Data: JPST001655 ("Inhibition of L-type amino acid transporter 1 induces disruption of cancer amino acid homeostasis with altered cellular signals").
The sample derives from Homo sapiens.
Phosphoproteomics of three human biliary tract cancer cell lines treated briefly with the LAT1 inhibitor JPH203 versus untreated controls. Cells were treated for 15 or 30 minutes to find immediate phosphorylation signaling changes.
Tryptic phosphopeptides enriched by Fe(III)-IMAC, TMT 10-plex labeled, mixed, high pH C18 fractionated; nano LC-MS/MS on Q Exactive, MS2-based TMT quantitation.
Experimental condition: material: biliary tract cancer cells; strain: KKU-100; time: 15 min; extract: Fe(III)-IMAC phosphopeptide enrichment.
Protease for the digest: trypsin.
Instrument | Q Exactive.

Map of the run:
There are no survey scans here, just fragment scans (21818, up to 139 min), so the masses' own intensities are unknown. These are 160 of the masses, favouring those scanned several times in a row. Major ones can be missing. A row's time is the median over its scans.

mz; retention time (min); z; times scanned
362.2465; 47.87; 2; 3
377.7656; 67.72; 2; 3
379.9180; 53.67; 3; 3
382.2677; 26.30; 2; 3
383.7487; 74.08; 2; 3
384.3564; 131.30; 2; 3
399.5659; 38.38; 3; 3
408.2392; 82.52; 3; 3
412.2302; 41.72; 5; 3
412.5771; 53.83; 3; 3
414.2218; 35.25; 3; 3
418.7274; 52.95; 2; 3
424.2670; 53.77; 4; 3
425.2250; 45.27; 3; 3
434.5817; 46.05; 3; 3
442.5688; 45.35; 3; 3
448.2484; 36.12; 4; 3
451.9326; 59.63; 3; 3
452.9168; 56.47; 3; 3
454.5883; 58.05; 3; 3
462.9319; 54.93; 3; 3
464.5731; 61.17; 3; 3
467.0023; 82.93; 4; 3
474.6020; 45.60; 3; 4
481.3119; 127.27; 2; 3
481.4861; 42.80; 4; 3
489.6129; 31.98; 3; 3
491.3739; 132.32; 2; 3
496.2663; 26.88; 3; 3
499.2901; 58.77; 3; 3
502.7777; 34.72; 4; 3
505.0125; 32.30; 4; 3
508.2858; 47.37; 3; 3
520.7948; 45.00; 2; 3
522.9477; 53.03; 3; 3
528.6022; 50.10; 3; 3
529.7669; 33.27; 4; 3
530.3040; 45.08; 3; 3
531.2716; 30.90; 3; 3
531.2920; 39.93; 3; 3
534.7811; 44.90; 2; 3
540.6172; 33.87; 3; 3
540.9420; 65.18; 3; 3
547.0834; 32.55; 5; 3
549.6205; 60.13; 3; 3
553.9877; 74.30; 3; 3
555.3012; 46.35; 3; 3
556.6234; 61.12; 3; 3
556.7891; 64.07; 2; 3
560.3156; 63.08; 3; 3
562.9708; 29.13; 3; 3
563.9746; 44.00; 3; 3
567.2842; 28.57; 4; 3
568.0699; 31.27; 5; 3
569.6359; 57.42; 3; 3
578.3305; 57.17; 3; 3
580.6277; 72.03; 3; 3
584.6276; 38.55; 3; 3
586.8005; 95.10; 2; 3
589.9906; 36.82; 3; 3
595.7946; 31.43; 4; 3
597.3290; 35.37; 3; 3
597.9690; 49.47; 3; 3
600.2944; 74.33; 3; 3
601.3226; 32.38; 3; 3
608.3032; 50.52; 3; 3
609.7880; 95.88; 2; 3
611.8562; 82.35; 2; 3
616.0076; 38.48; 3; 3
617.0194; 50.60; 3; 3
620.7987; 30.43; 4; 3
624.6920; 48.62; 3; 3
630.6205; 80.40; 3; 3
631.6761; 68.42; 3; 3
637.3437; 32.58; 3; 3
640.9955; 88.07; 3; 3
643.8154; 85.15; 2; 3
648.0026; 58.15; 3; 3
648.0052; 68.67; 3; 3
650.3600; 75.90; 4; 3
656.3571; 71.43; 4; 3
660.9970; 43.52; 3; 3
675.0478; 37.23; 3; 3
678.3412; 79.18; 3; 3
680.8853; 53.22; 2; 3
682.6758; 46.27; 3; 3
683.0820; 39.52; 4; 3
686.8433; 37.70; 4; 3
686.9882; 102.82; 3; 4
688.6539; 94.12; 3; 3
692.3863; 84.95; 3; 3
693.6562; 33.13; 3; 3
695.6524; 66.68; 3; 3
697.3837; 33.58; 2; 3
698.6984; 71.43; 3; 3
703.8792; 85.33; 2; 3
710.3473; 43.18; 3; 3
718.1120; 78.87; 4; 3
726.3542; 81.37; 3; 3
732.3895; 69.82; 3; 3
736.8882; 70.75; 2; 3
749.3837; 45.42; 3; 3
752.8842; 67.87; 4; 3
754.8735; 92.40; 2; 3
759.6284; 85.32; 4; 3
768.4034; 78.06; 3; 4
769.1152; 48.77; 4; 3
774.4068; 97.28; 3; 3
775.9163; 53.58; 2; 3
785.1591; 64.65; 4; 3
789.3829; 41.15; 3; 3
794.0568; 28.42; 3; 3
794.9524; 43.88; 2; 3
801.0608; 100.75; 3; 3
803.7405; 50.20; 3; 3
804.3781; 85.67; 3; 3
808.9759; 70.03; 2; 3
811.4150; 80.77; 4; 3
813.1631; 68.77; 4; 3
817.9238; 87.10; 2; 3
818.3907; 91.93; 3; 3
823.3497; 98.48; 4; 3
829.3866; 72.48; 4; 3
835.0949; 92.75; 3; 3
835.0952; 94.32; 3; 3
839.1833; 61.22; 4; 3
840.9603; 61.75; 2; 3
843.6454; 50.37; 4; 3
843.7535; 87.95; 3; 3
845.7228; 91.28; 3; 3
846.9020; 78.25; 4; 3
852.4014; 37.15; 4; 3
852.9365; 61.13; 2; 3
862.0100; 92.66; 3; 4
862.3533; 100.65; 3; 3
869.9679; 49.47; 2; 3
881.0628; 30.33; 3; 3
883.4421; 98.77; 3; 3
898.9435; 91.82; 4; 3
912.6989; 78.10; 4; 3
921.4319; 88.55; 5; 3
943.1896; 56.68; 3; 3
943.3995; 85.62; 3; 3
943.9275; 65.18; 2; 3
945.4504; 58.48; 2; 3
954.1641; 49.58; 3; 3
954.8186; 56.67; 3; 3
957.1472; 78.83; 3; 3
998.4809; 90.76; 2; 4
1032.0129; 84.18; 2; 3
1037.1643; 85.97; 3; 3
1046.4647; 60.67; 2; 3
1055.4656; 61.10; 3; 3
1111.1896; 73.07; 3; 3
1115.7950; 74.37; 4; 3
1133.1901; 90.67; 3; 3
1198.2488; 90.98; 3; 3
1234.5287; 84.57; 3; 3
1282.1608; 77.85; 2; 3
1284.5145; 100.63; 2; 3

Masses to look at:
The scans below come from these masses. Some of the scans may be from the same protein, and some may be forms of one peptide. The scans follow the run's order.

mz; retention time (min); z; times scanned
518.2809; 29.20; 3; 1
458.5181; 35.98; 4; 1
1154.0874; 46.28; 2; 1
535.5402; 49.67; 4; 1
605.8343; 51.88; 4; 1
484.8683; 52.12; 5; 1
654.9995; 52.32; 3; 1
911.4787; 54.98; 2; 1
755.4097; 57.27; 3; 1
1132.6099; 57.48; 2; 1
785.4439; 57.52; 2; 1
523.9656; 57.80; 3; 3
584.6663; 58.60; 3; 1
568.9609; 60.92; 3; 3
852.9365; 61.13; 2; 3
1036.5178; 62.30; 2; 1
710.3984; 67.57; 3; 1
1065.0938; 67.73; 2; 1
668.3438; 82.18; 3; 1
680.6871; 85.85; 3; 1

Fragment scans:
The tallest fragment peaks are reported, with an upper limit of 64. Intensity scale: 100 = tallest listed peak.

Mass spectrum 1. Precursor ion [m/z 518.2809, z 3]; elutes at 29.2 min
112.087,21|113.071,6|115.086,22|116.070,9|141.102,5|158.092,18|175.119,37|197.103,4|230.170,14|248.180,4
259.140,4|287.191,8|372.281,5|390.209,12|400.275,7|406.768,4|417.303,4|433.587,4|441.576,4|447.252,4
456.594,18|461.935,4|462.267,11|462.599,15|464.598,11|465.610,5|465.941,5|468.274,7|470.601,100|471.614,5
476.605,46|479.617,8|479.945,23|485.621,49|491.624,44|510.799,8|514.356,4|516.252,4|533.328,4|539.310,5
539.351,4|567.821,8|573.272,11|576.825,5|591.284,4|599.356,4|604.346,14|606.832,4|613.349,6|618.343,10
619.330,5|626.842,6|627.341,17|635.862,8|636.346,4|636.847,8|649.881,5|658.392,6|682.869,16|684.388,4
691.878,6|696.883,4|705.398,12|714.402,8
Match: no reliable match

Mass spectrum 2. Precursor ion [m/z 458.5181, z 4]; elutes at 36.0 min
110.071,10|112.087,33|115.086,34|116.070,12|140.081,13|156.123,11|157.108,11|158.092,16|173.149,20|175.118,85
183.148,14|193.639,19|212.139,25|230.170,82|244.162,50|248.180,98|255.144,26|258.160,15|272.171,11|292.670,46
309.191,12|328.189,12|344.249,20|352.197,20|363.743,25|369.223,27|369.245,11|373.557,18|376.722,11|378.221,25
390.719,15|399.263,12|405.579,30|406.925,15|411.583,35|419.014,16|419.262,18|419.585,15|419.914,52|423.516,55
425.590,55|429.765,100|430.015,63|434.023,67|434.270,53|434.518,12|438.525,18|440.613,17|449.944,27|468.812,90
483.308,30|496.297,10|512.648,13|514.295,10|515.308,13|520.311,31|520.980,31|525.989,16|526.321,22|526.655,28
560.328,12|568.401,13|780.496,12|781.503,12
Match: [TMT6plex]-RES[Phospho]GRPIK[TMT6plex]PPR
Est. probability: 0.99
Source protein: Bromodomain-containing protein 2 (BRD2, P25440)
Peak annotations: 468.812 y6^2 | 175.118 y1 | 230.170 intact tag | 434.023 precursor-H3PO4^4 | 434.270 precursor-H3PO4^4 13C | 292.670 b3-H3PO4^2 | 112.087 imm. R-NH3 | 369.223 y3 | 255.144 y2-NH3 | 363.743 y4^2 | 352.197 y3-NH3 | 193.639 b1^2 | 158.092 y1-NH3 | 258.160 b2^2 | 515.308 b2 | 568.401 internal PIK[TMT6plex] | 434.518 precursor-H3PO4^4 13C2 | 157.108 y1-H2O | 272.171 y2

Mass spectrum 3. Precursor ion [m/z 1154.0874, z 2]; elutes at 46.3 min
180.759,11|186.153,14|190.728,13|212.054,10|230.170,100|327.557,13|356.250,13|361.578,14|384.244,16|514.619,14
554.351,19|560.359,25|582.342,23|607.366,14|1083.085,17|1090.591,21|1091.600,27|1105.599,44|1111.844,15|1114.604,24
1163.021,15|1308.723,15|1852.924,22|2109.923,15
Match: [TMT6plex]-EVEM[Oxidation]K[TMT6plex]GVWS[Phospho]M[Oxidation]PSK[TMT6plex]
Est. probability: 0.35
Source protein: Palmitoyl-protein thioesterase ABHD10, mitochondrial (ABHD10, Q9NUJ1), if the peptide is right
Peak annotations: 230.170 intact tag | 1091.600 b5 | 560.359 y3

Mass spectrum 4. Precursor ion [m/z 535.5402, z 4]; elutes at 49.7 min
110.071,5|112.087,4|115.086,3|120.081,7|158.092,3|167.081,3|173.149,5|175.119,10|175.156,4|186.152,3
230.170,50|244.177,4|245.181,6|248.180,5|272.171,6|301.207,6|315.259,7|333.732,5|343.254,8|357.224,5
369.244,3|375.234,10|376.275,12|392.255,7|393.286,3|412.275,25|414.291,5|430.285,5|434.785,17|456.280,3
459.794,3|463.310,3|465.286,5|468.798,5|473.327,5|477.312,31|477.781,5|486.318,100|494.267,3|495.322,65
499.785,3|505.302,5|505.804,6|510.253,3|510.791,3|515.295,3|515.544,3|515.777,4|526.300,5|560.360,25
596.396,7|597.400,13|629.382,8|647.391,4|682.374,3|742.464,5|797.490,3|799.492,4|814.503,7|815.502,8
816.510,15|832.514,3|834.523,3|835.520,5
Match: no confident match

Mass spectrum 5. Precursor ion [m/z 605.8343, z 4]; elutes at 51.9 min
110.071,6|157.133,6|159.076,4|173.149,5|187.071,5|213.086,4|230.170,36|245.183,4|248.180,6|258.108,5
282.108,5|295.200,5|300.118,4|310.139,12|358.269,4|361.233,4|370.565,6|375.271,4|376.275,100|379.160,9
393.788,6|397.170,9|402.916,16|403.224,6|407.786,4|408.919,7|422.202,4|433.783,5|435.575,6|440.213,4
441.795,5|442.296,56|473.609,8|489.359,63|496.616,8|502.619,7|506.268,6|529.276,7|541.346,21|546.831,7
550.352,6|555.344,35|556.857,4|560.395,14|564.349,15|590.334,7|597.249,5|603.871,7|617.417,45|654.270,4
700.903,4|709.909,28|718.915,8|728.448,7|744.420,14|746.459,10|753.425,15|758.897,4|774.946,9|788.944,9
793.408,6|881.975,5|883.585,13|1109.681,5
Match: [TMT6plex]-RK[TMT6plex]AS[Phospho]PEPPDSAEGALK[TMT6plex]
Est. probability: 0.99
Source protein: Probable E3 ubiquitin-protein ligase IRF2BPL (IRF2BPL, Q9H1B7)
Peak annotations: 376.275 y1 | 489.359 y2 | 442.296 b4-H3PO4^2 | 617.417 y4 | 230.170 intact tag | 555.344 b6-H3PO4^2 | 709.909 b9-H3PO4^2 | 753.425 b10-H3PO4^2 | 560.395 y3 | 883.585 b4-H3PO4 | 310.139 internal PPD | 746.459 y5 | 397.170 internal PPDS | 788.944 b11-H3PO4^2 | 728.448 y5-H2O | 603.871 b7-H3PO4^2 | 435.575 b7^3 | 506.268 b9^3 | 403.224 b6^3 | 793.408 b10-H2O^2 | 258.108 internal AEG | 881.975 b13-H3PO4^2 | 1109.681 b6-H3PO4 | 187.071 internal EG | 282.108 internal PDS-H2O | 597.249 internal PPDSAE | 300.118 internal PDS | 245.183 y2^2 | 407.786 b3^2 | 213.086 internal PD | 159.076 internal SA | 758.897 b9^2

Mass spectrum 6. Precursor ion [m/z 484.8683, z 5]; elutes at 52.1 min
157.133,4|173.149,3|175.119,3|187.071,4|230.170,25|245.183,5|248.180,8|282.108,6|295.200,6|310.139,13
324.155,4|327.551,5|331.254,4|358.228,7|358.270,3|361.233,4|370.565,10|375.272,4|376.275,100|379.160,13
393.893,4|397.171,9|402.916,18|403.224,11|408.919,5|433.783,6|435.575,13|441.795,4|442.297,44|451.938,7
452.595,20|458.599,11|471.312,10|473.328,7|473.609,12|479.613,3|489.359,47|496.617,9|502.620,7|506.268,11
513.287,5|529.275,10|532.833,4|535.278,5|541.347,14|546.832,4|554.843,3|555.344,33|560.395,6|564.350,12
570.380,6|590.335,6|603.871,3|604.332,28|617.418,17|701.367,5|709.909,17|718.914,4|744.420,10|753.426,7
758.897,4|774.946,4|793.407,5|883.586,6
Same neutral mass as scan 5, in a different charge state and at about the same time. The peaks in common include scan 5's b7^3, b9^2, b9^3, y1, y2, y2^2, y3 and y4.
Match: [TMT6plex]-RK[TMT6plex]AS[Phospho]PEPPDSAEGALK[TMT6plex]
Est. probability: 0.99
Source protein: Probable E3 ubiquitin-protein ligase IRF2BPL (IRF2BPL, Q9H1B7)
Peak annotations: 376.275 y1 | 489.359 y2 | 442.297 b4-H3PO4^2 | 555.344 b6-H3PO4^2 | 604.332 b6^2 | 230.170 intact tag | 617.418 y4 | 709.909 b9-H3PO4^2 | 310.139 internal PPD | 435.575 b7^3 | 506.268 b9^3 | 403.224 b6^3 | 397.171 internal PPDS | 753.426 b10-H3PO4^2 | 883.586 b4-H3PO4 | 560.395 y3 | 535.278 b10^3 | 793.407 b10-H2O^2 | 245.183 y2^2 | 187.071 internal EG | 324.155 internal PEP | 758.897 b9^2 | 603.871 b7-H3PO4^2

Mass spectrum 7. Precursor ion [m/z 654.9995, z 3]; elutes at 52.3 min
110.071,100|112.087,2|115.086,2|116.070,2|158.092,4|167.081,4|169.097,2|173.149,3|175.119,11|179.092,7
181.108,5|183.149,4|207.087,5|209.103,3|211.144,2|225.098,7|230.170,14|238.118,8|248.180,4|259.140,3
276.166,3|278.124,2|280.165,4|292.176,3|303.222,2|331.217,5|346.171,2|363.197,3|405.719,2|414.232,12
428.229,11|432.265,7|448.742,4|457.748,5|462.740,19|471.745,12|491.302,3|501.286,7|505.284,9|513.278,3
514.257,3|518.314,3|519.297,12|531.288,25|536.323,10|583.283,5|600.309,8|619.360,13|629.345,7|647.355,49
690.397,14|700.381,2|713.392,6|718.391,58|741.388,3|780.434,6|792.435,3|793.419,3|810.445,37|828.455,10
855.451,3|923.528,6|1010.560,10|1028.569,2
Match: [TMT6plex]-TTSQAHSLPLS[Phospho]PASTR
Est. probability: 0.99
Source protein: Nuclear factor NF-kappa-B p105 subunit (NFKB1, P19838)
Peak annotations: 110.071 imm. H | 718.391 b5 | 647.355 b4 | 810.445 y8-H3PO4 | 531.288 y5 | 462.740 b7-H2O^2 | 230.170 intact tag | 690.397 a5 | 619.360 a4 | 519.297 b3 | 471.745 b7^2 | 175.119 y1 | 428.229 b6^2 | 1010.560 y10-H3PO4 | 600.309 y6-H3PO4 | 629.345 b4-H2O | 225.098 internal HS | 501.286 b3-H2O | 432.265 b2 | 713.392 y7-H3PO4 | 923.528 y9-H3PO4 | 331.217 b1 | 181.108 internal AH-CO | 207.087 internal HS-H2O | 183.149 internal LP-CO | 158.092 y1-NH3 | 855.451 b6 | 514.257 y5-NH3 | 209.103 internal AH | 363.197 y3 | 491.302 a3 | 259.140 y2-NH3 | 276.166 y2 | 513.278 y5-H2O | 303.222 a1 | 169.097 internal PA | 112.087 imm. R-NH3 | 346.171 y3-NH3 | 211.144 internal LP | 700.381 b5-H2O

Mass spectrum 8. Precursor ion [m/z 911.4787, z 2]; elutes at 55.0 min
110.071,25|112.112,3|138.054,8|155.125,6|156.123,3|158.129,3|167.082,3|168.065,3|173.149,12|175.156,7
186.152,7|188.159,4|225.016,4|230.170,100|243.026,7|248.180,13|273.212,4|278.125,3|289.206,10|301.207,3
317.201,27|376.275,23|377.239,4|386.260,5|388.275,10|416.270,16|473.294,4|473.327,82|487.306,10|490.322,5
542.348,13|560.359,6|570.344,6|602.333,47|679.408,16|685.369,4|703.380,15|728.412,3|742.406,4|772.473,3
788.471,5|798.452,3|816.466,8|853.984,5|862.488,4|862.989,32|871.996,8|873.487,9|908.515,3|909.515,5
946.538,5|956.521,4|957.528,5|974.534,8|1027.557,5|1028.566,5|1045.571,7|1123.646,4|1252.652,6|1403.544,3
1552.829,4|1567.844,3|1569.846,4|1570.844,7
Match: [TMT6plex]-SVADTLGTAHS[Phospho]PK[TMT6plex]
Est. probability: 0.99
Source protein: Probable E3 ubiquitin-protein ligase IRF2BPL (IRF2BPL, Q9H1B7)
Peak annotations: 230.170 intact tag | 473.327 y2 | 602.333 b4 | 317.201 b1 | 110.071 imm. H | 376.275 y1 | 679.408 y4-H3PO4 | 416.270 b2 | 703.380 b5 | 542.348 y3-H3PO4 | 388.275 a2 | 487.306 b3 | 289.206 a1 | 873.487 b7 | 816.466 b6 | 974.534 b8 | 1045.571 b9 | 957.528 b8-H2O 13C | 1028.566 b9-H2O 13C | 788.471 a6 | 1027.557 b9-H2O | 946.538 a8 | 956.521 b8-H2O | 862.488 precursor-H3PO4^2 | 685.369 b5-H2O | 908.515 y7-H3PO4 | 798.452 b6-H2O

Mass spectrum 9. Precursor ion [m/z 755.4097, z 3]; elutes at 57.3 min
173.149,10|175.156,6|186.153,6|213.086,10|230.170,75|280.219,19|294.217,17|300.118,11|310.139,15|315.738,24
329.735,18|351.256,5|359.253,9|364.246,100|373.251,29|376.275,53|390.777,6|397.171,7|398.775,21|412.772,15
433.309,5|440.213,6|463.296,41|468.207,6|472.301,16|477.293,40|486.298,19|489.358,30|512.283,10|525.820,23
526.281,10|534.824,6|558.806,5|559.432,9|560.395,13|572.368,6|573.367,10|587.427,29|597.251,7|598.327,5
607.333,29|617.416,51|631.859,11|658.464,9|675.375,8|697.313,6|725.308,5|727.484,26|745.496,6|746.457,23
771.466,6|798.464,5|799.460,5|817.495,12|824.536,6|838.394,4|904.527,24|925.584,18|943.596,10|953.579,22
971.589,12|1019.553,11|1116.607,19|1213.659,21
Against scan 6, the neutral mass is about 156.10 Da lighter. Shared peaks include that scan's y1, y2, y3 and y4. Shifted by that mass, divided by the ion's charge: that scan's b6^2 to 526.281 (b5^2 here).
Match: [TMT6plex]-K[TMT6plex]AS[Phospho]PEPPDSAEGALK[TMT6plex]
Est. probability: 0.99
Source protein: Probable E3 ubiquitin-protein ligase IRF2BPL (IRF2BPL, Q9H1B7)
Peak annotations: 364.246 b3-H3PO4^2 | 230.170 intact tag | 376.275 y1 | 617.416 y4 | 477.293 b5-H3PO4^2 | 489.358 y2 | 587.427 b1 | 607.333 y10^2 | 727.484 b3-H3PO4 | 904.527 y7 | 746.457 y5 | 525.820 b6-H3PO4^2 | 953.579 b5-H3PO4 | 1213.659 y10 | 1116.607 y9 | 329.735 b2^2 | 294.217 b1^2 | 412.772 b4-H3PO4^2 | 310.139 internal PPD | 560.395 y3 | 817.495 y6 | 1019.553 y8 | 631.859 b8-H3PO4^2 | 300.118 internal PDS | 526.281 b5^2 | 213.086 internal PD | 658.464 b2 | 559.432 a1 | 675.375 b9-H3PO4^2 | 597.251 internal PPDSAE | 397.171 internal PPDS | 468.207 internal PPDSA | 824.536 b4-H3PO4 | 598.327 y10-H2O^2 | 558.806 y9^2

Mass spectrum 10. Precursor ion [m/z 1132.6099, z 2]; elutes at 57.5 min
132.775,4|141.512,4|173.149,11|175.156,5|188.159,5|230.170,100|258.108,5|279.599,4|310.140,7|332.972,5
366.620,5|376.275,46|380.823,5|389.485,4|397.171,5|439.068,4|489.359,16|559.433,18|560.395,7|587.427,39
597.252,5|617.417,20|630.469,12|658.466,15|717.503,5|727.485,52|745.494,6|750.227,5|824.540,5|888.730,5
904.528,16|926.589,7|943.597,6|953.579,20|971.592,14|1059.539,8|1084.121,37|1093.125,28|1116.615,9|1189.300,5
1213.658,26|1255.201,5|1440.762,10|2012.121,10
Same neutral mass as scan 9, at another charge and at about the same time. Shared peaks include that scan's b2, y1, y2, y3, y4, y7, y9 and y10.
Match: [TMT6plex]-K[TMT6plex]AS[Phospho]PEPPDSAEGALK[TMT6plex]
Est. probability: 0.99
Source protein: Probable E3 ubiquitin-protein ligase IRF2BPL (IRF2BPL, Q9H1B7)
Peak annotations: 230.170 intact tag | 727.485 b3-H3PO4 | 376.275 y1 | 587.427 b1 | 1213.658 y10 | 953.579 b5-H3PO4 | 617.417 y4 | 559.433 a1 | 489.359 y2 | 904.528 y7 | 658.466 b2 | 630.469 a2 | 1116.615 y9 | 310.140 internal PPD | 560.395 y3 | 597.252 internal PPDSAE | 824.540 b4-H3PO4 | 258.108 internal AEG | 397.171 internal PPDS

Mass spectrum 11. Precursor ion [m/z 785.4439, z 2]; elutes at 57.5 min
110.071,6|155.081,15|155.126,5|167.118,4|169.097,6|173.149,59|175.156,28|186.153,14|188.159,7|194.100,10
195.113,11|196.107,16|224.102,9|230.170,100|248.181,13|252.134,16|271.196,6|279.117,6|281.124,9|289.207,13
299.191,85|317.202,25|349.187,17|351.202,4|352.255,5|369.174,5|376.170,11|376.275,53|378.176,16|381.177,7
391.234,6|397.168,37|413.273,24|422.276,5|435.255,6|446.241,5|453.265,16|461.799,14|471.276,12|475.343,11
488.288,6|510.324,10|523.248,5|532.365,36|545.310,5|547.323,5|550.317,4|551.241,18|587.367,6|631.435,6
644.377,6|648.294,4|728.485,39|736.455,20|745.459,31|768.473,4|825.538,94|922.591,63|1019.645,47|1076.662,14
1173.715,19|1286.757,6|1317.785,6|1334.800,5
Match: [TMT6plex]-S[Phospho]PGPPPPVGVK[TMT6plex]
Est. probability: 0.99
Source protein: Probable E3 ubiquitin-protein ligase IRF2BPL (IRF2BPL, Q9H1B7)
Peak annotations: 230.170 intact tag | 825.538 y6 | 922.591 y7 | 376.275 y1 | 1019.645 y8 | 728.485 y5 | 397.168 b1 | 532.365 y3 | 413.273 y6^2 | 736.455 precursor-H3PO4^2 | 1173.715 y10 | 551.241 b3 | 349.187 internal PGPP | 252.134 internal PGP | 453.265 b3-H3PO4 | 155.081 internal PG | 1076.662 y9 | 461.799 y7^2 | 475.343 y2 | 195.113 internal PP | 510.324 y8^2 | 631.435 y4 | 488.288 internal PPPPV | 587.367 y10^2 | 391.234 internal PPPV | 369.174 a1 | 523.248 a3 | 547.323 internal PPPVGV | 545.310 internal PPPPVG | 446.241 internal PGPPP | 648.294 b4 | 351.202 internal PPVG | 550.317 b4-H3PO4 | 167.118 internal PP-CO

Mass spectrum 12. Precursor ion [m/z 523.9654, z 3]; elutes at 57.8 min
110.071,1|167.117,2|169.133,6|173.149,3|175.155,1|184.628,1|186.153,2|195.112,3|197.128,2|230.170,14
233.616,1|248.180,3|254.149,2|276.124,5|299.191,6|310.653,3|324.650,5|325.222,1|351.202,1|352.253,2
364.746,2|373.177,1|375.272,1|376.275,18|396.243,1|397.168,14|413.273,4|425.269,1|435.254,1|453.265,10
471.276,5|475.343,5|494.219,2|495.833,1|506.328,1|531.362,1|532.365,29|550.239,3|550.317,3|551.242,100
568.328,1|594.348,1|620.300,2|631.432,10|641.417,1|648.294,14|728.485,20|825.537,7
The same neutral mass as scan 11, at another charge and at about the same time. Shared peaks include that scan's b4, y1, y2, y3, y4, y5, y6 and y6^2.
Match: [TMT6plex]-S[Phospho]PGPPPPVGVK[TMT6plex]
Est. probability: 0.99
Source protein: Probable E3 ubiquitin-protein ligase IRF2BPL (IRF2BPL, Q9H1B7)
Peak annotations: 551.242 b3 | 532.365 y3 | 728.485 y5 | 376.275 y1 | 230.170 intact tag | 648.294 b4 | 397.168 b1 | 631.432 y4 | 453.265 b3-H3PO4 | 825.537 y6 | 169.133 internal PV-CO | 475.343 y2 | 413.273 y6^2 | 550.317 b4-H3PO4 | 195.112 internal PP | 620.300 a4 | 254.149 internal PVG | 167.117 internal PP-CO | 197.128 internal PV | 494.219 b2 | 364.746 y5^2 | 351.202 internal PPVG | 396.243 b2-H3PO4

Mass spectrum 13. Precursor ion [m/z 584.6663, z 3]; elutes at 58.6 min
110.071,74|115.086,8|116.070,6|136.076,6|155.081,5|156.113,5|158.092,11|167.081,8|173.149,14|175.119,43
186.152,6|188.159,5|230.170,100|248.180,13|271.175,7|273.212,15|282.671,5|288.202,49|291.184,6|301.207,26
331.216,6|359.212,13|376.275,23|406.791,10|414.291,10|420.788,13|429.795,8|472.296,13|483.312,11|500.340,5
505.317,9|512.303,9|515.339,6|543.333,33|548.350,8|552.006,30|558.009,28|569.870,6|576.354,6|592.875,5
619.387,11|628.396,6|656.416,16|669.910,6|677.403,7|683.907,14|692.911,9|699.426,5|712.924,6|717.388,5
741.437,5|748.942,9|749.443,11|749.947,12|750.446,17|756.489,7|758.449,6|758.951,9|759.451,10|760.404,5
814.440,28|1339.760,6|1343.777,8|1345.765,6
Match: [TMT6plex]-ALS[Phospho]K[TMT6plex]PGTAAELR
Est. probability: 0.99
Source protein: Dedicator of cytokinesis protein 9 (DOCK9, Q9BZ29)
Peak annotations: 230.170 intact tag | 288.202 y2 | 175.119 y1 | 552.006 precursor-H3PO4^3 | 814.440 y8 | 301.207 b1 | 273.212 a1 | 683.907 b10-H3PO4^2 | 420.788 b4-H3PO4^2 | 158.092 y1-NH3 | 619.387 b9-H3PO4^2 | 483.312 b3-H3PO4 | 414.291 b2 | 548.350 b7-H3PO4^2 | 271.175 y2-NH3 | 677.403 y11-H3PO4^2 | 717.388 y7

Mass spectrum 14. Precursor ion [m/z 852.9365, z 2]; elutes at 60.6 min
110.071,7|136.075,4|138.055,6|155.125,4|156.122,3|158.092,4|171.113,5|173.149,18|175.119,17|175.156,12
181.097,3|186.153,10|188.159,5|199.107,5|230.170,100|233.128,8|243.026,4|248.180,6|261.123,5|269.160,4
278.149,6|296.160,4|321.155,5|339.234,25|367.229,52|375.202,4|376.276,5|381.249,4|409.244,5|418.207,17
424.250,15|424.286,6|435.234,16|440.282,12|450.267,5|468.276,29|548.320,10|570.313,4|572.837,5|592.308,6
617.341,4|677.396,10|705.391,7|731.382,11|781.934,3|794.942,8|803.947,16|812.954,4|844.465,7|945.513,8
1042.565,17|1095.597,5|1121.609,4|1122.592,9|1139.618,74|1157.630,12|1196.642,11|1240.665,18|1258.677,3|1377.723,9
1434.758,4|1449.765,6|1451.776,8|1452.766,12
Match: [TMT6plex]-HTPPTIGGS[Phospho]LPYR
Est. probability: 0.99
Source protein: Abl interactor 2 (ABI2, Q9NYB9)
Peak annotations: 230.170 intact tag | 1139.618 y11-H3PO4 | 367.229 b1 | 468.276 b2 | 339.234 a1 | 1240.665 y12-H3PO4 | 1042.565 y10-H3PO4 | 175.119 y1 | 418.207 y3-NH3 | 435.234 y3 | 803.947 precursor-H3PO4^2 | 440.282 a2 | 731.382 y7-H3PO4 | 548.320 y4 | 945.513 y9-H3PO4 | 233.128 internal PY-CO | 844.465 y8-H3PO4 | 110.071 imm. H | 278.149 internal TPP-H2O | 409.244 internal PPTI | 321.155 y2-NH3 | 261.123 internal PY | 450.267 b2-H2O | 199.107 internal TP | 171.113 internal IG | 158.092 y1-NH3 | 296.160 internal TPP | 570.313 y11-H3PO4^2 | 617.341 y5-H3PO4 | 136.075 imm. Y | 181.097 internal TP-H2O

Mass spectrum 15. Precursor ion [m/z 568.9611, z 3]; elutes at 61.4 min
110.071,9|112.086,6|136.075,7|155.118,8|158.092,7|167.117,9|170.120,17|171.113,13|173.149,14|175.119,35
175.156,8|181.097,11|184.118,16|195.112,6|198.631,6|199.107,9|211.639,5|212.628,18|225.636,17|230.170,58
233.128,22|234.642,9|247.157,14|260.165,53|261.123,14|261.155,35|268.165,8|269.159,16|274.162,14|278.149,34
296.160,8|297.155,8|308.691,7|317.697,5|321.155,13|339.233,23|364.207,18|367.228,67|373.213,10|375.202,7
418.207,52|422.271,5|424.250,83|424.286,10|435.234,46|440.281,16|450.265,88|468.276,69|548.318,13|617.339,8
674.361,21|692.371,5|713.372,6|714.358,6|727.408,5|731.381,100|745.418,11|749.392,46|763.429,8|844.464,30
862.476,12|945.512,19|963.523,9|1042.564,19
Match: [TMT6plex]-HTPPT[Phospho]IGGSLPYR
Est. probability: 0.45
Not ruled out: [TMT6plex]-HTPPTIGGS[Phospho]LPYR [0.30]; [TMT6plex]-HT[Phospho]PPTIGGSLPYR [0.25]
Source protein: Abl interactor 2 (ABI2, Q9NYB9)
Peak annotations for the leading candidate: 731.381 y7-H2O | 450.265 b2-H2O | 468.276 b2 | 367.228 b1 | 230.170 intact tag | 418.207 y3-NH3 | 435.234 y3 | 749.392 y7 | 175.119 y1 | 278.149 internal TPP-H2O | 844.464 y8-H2O | 339.233 a1 | 233.128 internal PY-CO | 674.361 y6-H2O | 1042.564 y10-H3PO4 | 945.512 y9-H3PO4 | 225.636 b2-H2O^2 | 184.118 b1^2 | 440.281 a2 | 261.123 internal PY | 274.162 b3-H2O^2 | 171.113 internal IG | 321.155 y2-NH3 | 548.318 y4 | 862.476 y8 | 181.097 internal TP-H2O | 745.418 b5-H3PO4 | 373.213 b5-H3PO4^2 | 199.107 internal TP | 167.117 internal PP-CO | 234.642 b2^2 | 110.071 imm. H | 296.160 internal TPP | 617.339 y5-H2O | 136.075 imm. Y | 158.092 y1-NH3 | 375.202 y7^2 | 112.086 imm. R-NH3 | 195.112 internal PP | 692.371 y6

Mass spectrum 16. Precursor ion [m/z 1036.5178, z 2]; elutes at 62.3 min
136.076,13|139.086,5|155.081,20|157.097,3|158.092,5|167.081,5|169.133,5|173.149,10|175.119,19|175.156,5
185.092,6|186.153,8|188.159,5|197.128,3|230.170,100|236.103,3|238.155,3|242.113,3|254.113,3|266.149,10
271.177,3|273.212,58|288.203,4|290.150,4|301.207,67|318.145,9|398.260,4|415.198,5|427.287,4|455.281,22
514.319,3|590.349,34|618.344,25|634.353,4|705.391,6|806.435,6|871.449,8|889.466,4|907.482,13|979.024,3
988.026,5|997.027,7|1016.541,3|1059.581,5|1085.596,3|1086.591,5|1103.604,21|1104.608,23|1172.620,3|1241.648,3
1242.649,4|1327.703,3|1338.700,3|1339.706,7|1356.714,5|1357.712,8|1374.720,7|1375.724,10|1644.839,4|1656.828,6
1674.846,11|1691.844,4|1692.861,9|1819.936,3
Match: [TMT6plex]-APGYPSS[Phospho]PVTTASGTTLR
Est. probability: 0.90
Not ruled out: [TMT6plex]-APGYPS[Phospho]SPVTTASGTTLR [0.05]
Source protein: Chromodomain-helicase-DNA-binding protein 8 (CHD8, Q9HCK8)
Peak annotations for the leading candidate: 230.170 intact tag | 301.207 b1 | 273.212 a1 | 590.349 a4 | 618.344 b4 | 1104.608 y11 13C | 455.281 b3 | 1103.604 y11 | 155.081 internal PG | 175.119 y1 | 136.076 imm. Y | 907.482 y9 | 318.145 internal PGY | 871.449 b7-H3PO4 | 185.092 internal PS | 705.391 y7 | 806.435 y8 | 415.198 internal PGYP | 169.133 internal PV-CO | 158.092 y1-NH3 | 167.081 internal PS-H2O | 1356.714 y14-H3PO4 | 288.203 y2 | 427.287 a3 | 889.466 y9-H2O | 398.260 b2 | 634.353 y6 | 1085.596 y11-H2O | 157.097 internal PS-CO | 197.128 internal PV | 271.177 y2-NH3 | 1172.620 y12-H3PO4

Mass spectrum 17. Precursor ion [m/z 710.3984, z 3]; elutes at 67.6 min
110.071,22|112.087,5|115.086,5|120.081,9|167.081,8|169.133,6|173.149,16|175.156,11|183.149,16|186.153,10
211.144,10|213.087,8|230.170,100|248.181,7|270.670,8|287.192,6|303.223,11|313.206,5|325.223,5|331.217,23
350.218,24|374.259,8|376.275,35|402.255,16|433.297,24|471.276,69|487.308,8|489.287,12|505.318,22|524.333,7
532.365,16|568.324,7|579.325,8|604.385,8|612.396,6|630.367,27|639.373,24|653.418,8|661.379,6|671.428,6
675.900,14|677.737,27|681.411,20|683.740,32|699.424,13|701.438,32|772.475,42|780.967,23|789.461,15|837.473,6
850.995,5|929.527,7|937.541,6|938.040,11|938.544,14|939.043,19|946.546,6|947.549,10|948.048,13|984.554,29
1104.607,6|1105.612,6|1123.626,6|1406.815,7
Match: [TMT6plex]-TAS[Phospho]PLPLRPDAPVEK[TMT6plex]
Est. probability: 0.99
Source protein: Chromodomain-helicase-DNA-binding protein 8 (CHD8, Q9HCK8)
Peak annotations: 230.170 intact tag | 471.276 b3-H3PO4 | 772.475 y5 | 376.275 y1 | 701.438 y4 | 984.554 y7 | 630.367 b10-H3PO4^2 | 677.737 precursor-H3PO4^3 | 780.967 y12^2 | 331.217 b1 | 505.318 y2 | 681.411 b5-H3PO4 | 402.255 b2 | 183.149 internal PL-CO | 675.900 y10^2 | 303.223 a1 | 211.144 internal PL | 374.259 a2 | 579.325 internal PLRPD | 604.385 y3 | 213.087 internal PD | 487.308 y2-H2O | 524.333 b8-H3PO4^2 | 568.324 b4-H3PO4 | 1123.626 y8-NH3 | 112.087 imm. R-NH3 | 850.995 y14-H3PO4^2

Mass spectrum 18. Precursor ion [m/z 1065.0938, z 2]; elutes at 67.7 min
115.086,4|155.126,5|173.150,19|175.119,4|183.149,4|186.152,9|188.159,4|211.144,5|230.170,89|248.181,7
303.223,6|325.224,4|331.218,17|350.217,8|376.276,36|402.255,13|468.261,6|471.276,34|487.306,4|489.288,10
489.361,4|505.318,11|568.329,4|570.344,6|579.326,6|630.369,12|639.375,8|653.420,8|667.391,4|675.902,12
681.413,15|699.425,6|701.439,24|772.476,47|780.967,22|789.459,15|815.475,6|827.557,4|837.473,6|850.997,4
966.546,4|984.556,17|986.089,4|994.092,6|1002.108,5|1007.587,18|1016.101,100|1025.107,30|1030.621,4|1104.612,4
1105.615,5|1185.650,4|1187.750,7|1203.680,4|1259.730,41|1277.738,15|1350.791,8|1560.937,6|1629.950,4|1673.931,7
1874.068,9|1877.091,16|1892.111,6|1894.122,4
The same neutral mass as scan 17, in a different charge state and at about the same time. Recurring here: that scan's b2, y1, y2, y4, y5, y7, y10^2 and y12^2.
Match: [TMT6plex]-TAS[Phospho]PLPLRPDAPVEK[TMT6plex]
Est. probability: 0.99
Source protein: Chromodomain-helicase-DNA-binding protein 8 (CHD8, Q9HCK8)
Peak annotations: 1016.101 precursor-H3PO4^2 | 230.170 intact tag | 772.476 y5 | 1259.730 b10-H3PO4 | 376.276 y1 | 471.276 b3-H3PO4 | 701.439 y4 | 780.967 y12^2 | 331.218 b1 | 984.556 y7 | 681.413 b5-H3PO4 | 402.255 b2 | 675.902 y10^2 | 630.369 b10-H3PO4^2 | 505.318 y2 | 1350.791 y10 | 815.475 y13-H3PO4^2 | 579.326 internal PLRPD | 1560.937 y12 | 303.223 a1 | 211.144 internal PL | 1629.950 y13-H3PO4 | 966.546 y7-H2O | 568.329 b4-H3PO4 | 183.149 internal PL-CO | 850.997 y14-H3PO4^2 | 487.306 y2-H2O | 667.391 y10-NH3^2

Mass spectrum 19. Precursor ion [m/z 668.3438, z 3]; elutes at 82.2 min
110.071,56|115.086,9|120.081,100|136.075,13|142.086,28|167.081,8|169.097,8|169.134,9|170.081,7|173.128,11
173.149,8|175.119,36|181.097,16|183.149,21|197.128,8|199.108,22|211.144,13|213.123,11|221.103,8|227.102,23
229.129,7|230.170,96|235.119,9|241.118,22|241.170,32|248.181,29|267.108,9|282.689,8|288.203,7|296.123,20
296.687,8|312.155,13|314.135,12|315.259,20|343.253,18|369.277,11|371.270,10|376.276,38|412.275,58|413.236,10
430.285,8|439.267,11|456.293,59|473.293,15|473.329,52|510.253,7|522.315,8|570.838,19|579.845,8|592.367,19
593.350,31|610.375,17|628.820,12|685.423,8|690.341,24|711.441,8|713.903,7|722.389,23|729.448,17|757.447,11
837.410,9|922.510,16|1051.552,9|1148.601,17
Match: [TMT6plex]-LS[Phospho]PTFPESIEHPLAR
Est. probability: 0.99
Source protein: RNA-binding E3 ubiquitin-protein ligase MEX3C (MEX3C, Q5U5Q3)
Peak annotations: 120.081 imm. F | 230.170 intact tag | 456.293 y4 | 412.275 b2-H3PO4 | 110.071 imm. H | 175.119 y1 | 593.350 y5 | 690.341 b4-H2O | 227.102 internal PE | 722.389 y6 | 199.108 internal PT | 183.149 internal PL-CO | 315.259 a1 | 296.123 internal PES-H2O | 343.253 b1 | 610.375 b4-H3PO4 | 1148.601 y10 | 922.510 y8 | 181.097 internal PT-H2O | 211.144 internal PL | 314.135 internal PES | 439.267 y4-NH3 | 757.447 b5-H3PO4 | 1051.552 y9 | 837.410 b5-H2O | 267.108 internal EH | 235.119 internal HP | 229.129 y2-NH3 | 510.253 b2

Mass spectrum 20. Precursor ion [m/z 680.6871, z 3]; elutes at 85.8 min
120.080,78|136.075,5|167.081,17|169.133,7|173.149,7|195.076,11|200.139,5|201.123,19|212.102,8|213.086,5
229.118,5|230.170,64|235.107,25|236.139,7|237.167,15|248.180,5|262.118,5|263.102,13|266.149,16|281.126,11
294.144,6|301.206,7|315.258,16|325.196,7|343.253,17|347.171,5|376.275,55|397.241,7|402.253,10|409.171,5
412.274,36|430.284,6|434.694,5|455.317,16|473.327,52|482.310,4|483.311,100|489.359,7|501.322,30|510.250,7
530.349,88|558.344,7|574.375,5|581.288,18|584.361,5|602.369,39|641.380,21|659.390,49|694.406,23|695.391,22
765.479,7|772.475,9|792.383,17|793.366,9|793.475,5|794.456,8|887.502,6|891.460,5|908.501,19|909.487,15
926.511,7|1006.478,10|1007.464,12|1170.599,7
Match: no reliable match

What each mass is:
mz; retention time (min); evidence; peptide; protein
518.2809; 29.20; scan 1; not assigned; -
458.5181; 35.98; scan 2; [TMT6plex]-RES[Phospho]GRPIK[TMT6plex]PPR; BRD2
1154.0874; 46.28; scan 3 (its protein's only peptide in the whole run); [TMT6plex]-EVEM[Oxidation]K[TMT6plex]GVWS[Phospho]M[Oxidation]PSK[TMT6plex] (only a guess); ABHD10, if the peptide is right (rests on one peptide)
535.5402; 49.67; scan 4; not assigned; -
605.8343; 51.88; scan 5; [TMT6plex]-RK[TMT6plex]AS[Phospho]PEPPDSAEGALK[TMT6plex]; IRF2BPL
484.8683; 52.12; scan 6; [TMT6plex]-RK[TMT6plex]AS[Phospho]PEPPDSAEGALK[TMT6plex]; IRF2BPL
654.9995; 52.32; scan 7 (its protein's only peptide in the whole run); [TMT6plex]-TTSQAHSLPLS[Phospho]PASTR; NFKB1 (rests on one peptide)
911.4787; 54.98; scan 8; [TMT6plex]-SVADTLGTAHS[Phospho]PK[TMT6plex]; IRF2BPL
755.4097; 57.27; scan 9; [TMT6plex]-K[TMT6plex]AS[Phospho]PEPPDSAEGALK[TMT6plex]; IRF2BPL
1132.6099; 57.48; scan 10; [TMT6plex]-K[TMT6plex]AS[Phospho]PEPPDSAEGALK[TMT6plex]; IRF2BPL
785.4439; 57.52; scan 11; [TMT6plex]-S[Phospho]PGPPPPVGVK[TMT6plex]; IRF2BPL
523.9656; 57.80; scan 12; [TMT6plex]-S[Phospho]PGPPPPVGVK[TMT6plex]; IRF2BPL
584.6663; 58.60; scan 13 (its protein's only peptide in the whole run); [TMT6plex]-ALS[Phospho]K[TMT6plex]PGTAAELR; DOCK9 (rests on one peptide)
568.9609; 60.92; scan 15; [TMT6plex]-HTPPT[Phospho]IGGSLPYR (site uncertain); ABI2
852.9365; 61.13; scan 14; [TMT6plex]-HTPPTIGGS[Phospho]LPYR; ABI2
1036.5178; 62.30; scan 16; [TMT6plex]-APGYPSS[Phospho]PVTTASGTTLR (site uncertain); CHD8
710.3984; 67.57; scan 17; [TMT6plex]-TAS[Phospho]PLPLRPDAPVEK[TMT6plex]; CHD8
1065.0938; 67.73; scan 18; [TMT6plex]-TAS[Phospho]PLPLRPDAPVEK[TMT6plex]; CHD8
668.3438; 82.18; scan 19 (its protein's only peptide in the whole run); [TMT6plex]-LS[Phospho]PTFPESIEHPLAR; MEX3C (rests on one peptide)
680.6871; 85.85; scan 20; not assigned; -

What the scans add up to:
- Scans 5, 6, 8, 9, 10, 11 and 12: 4 peptides of Probable E3 ubiquitin-protein ligase IRF2BPL (IRF2BPL, Q9H1B7). These scans cover residues 69-79, 544-559 and 629-641 of its 796 residues.
- Scans 16, 17 and 18: 2 peptides of Chromodomain-helicase-DNA-binding protein 8 (CHD8, Q9HCK8). These scans cover residues 1993-2007 and 2513-2530 of its 2581 residues.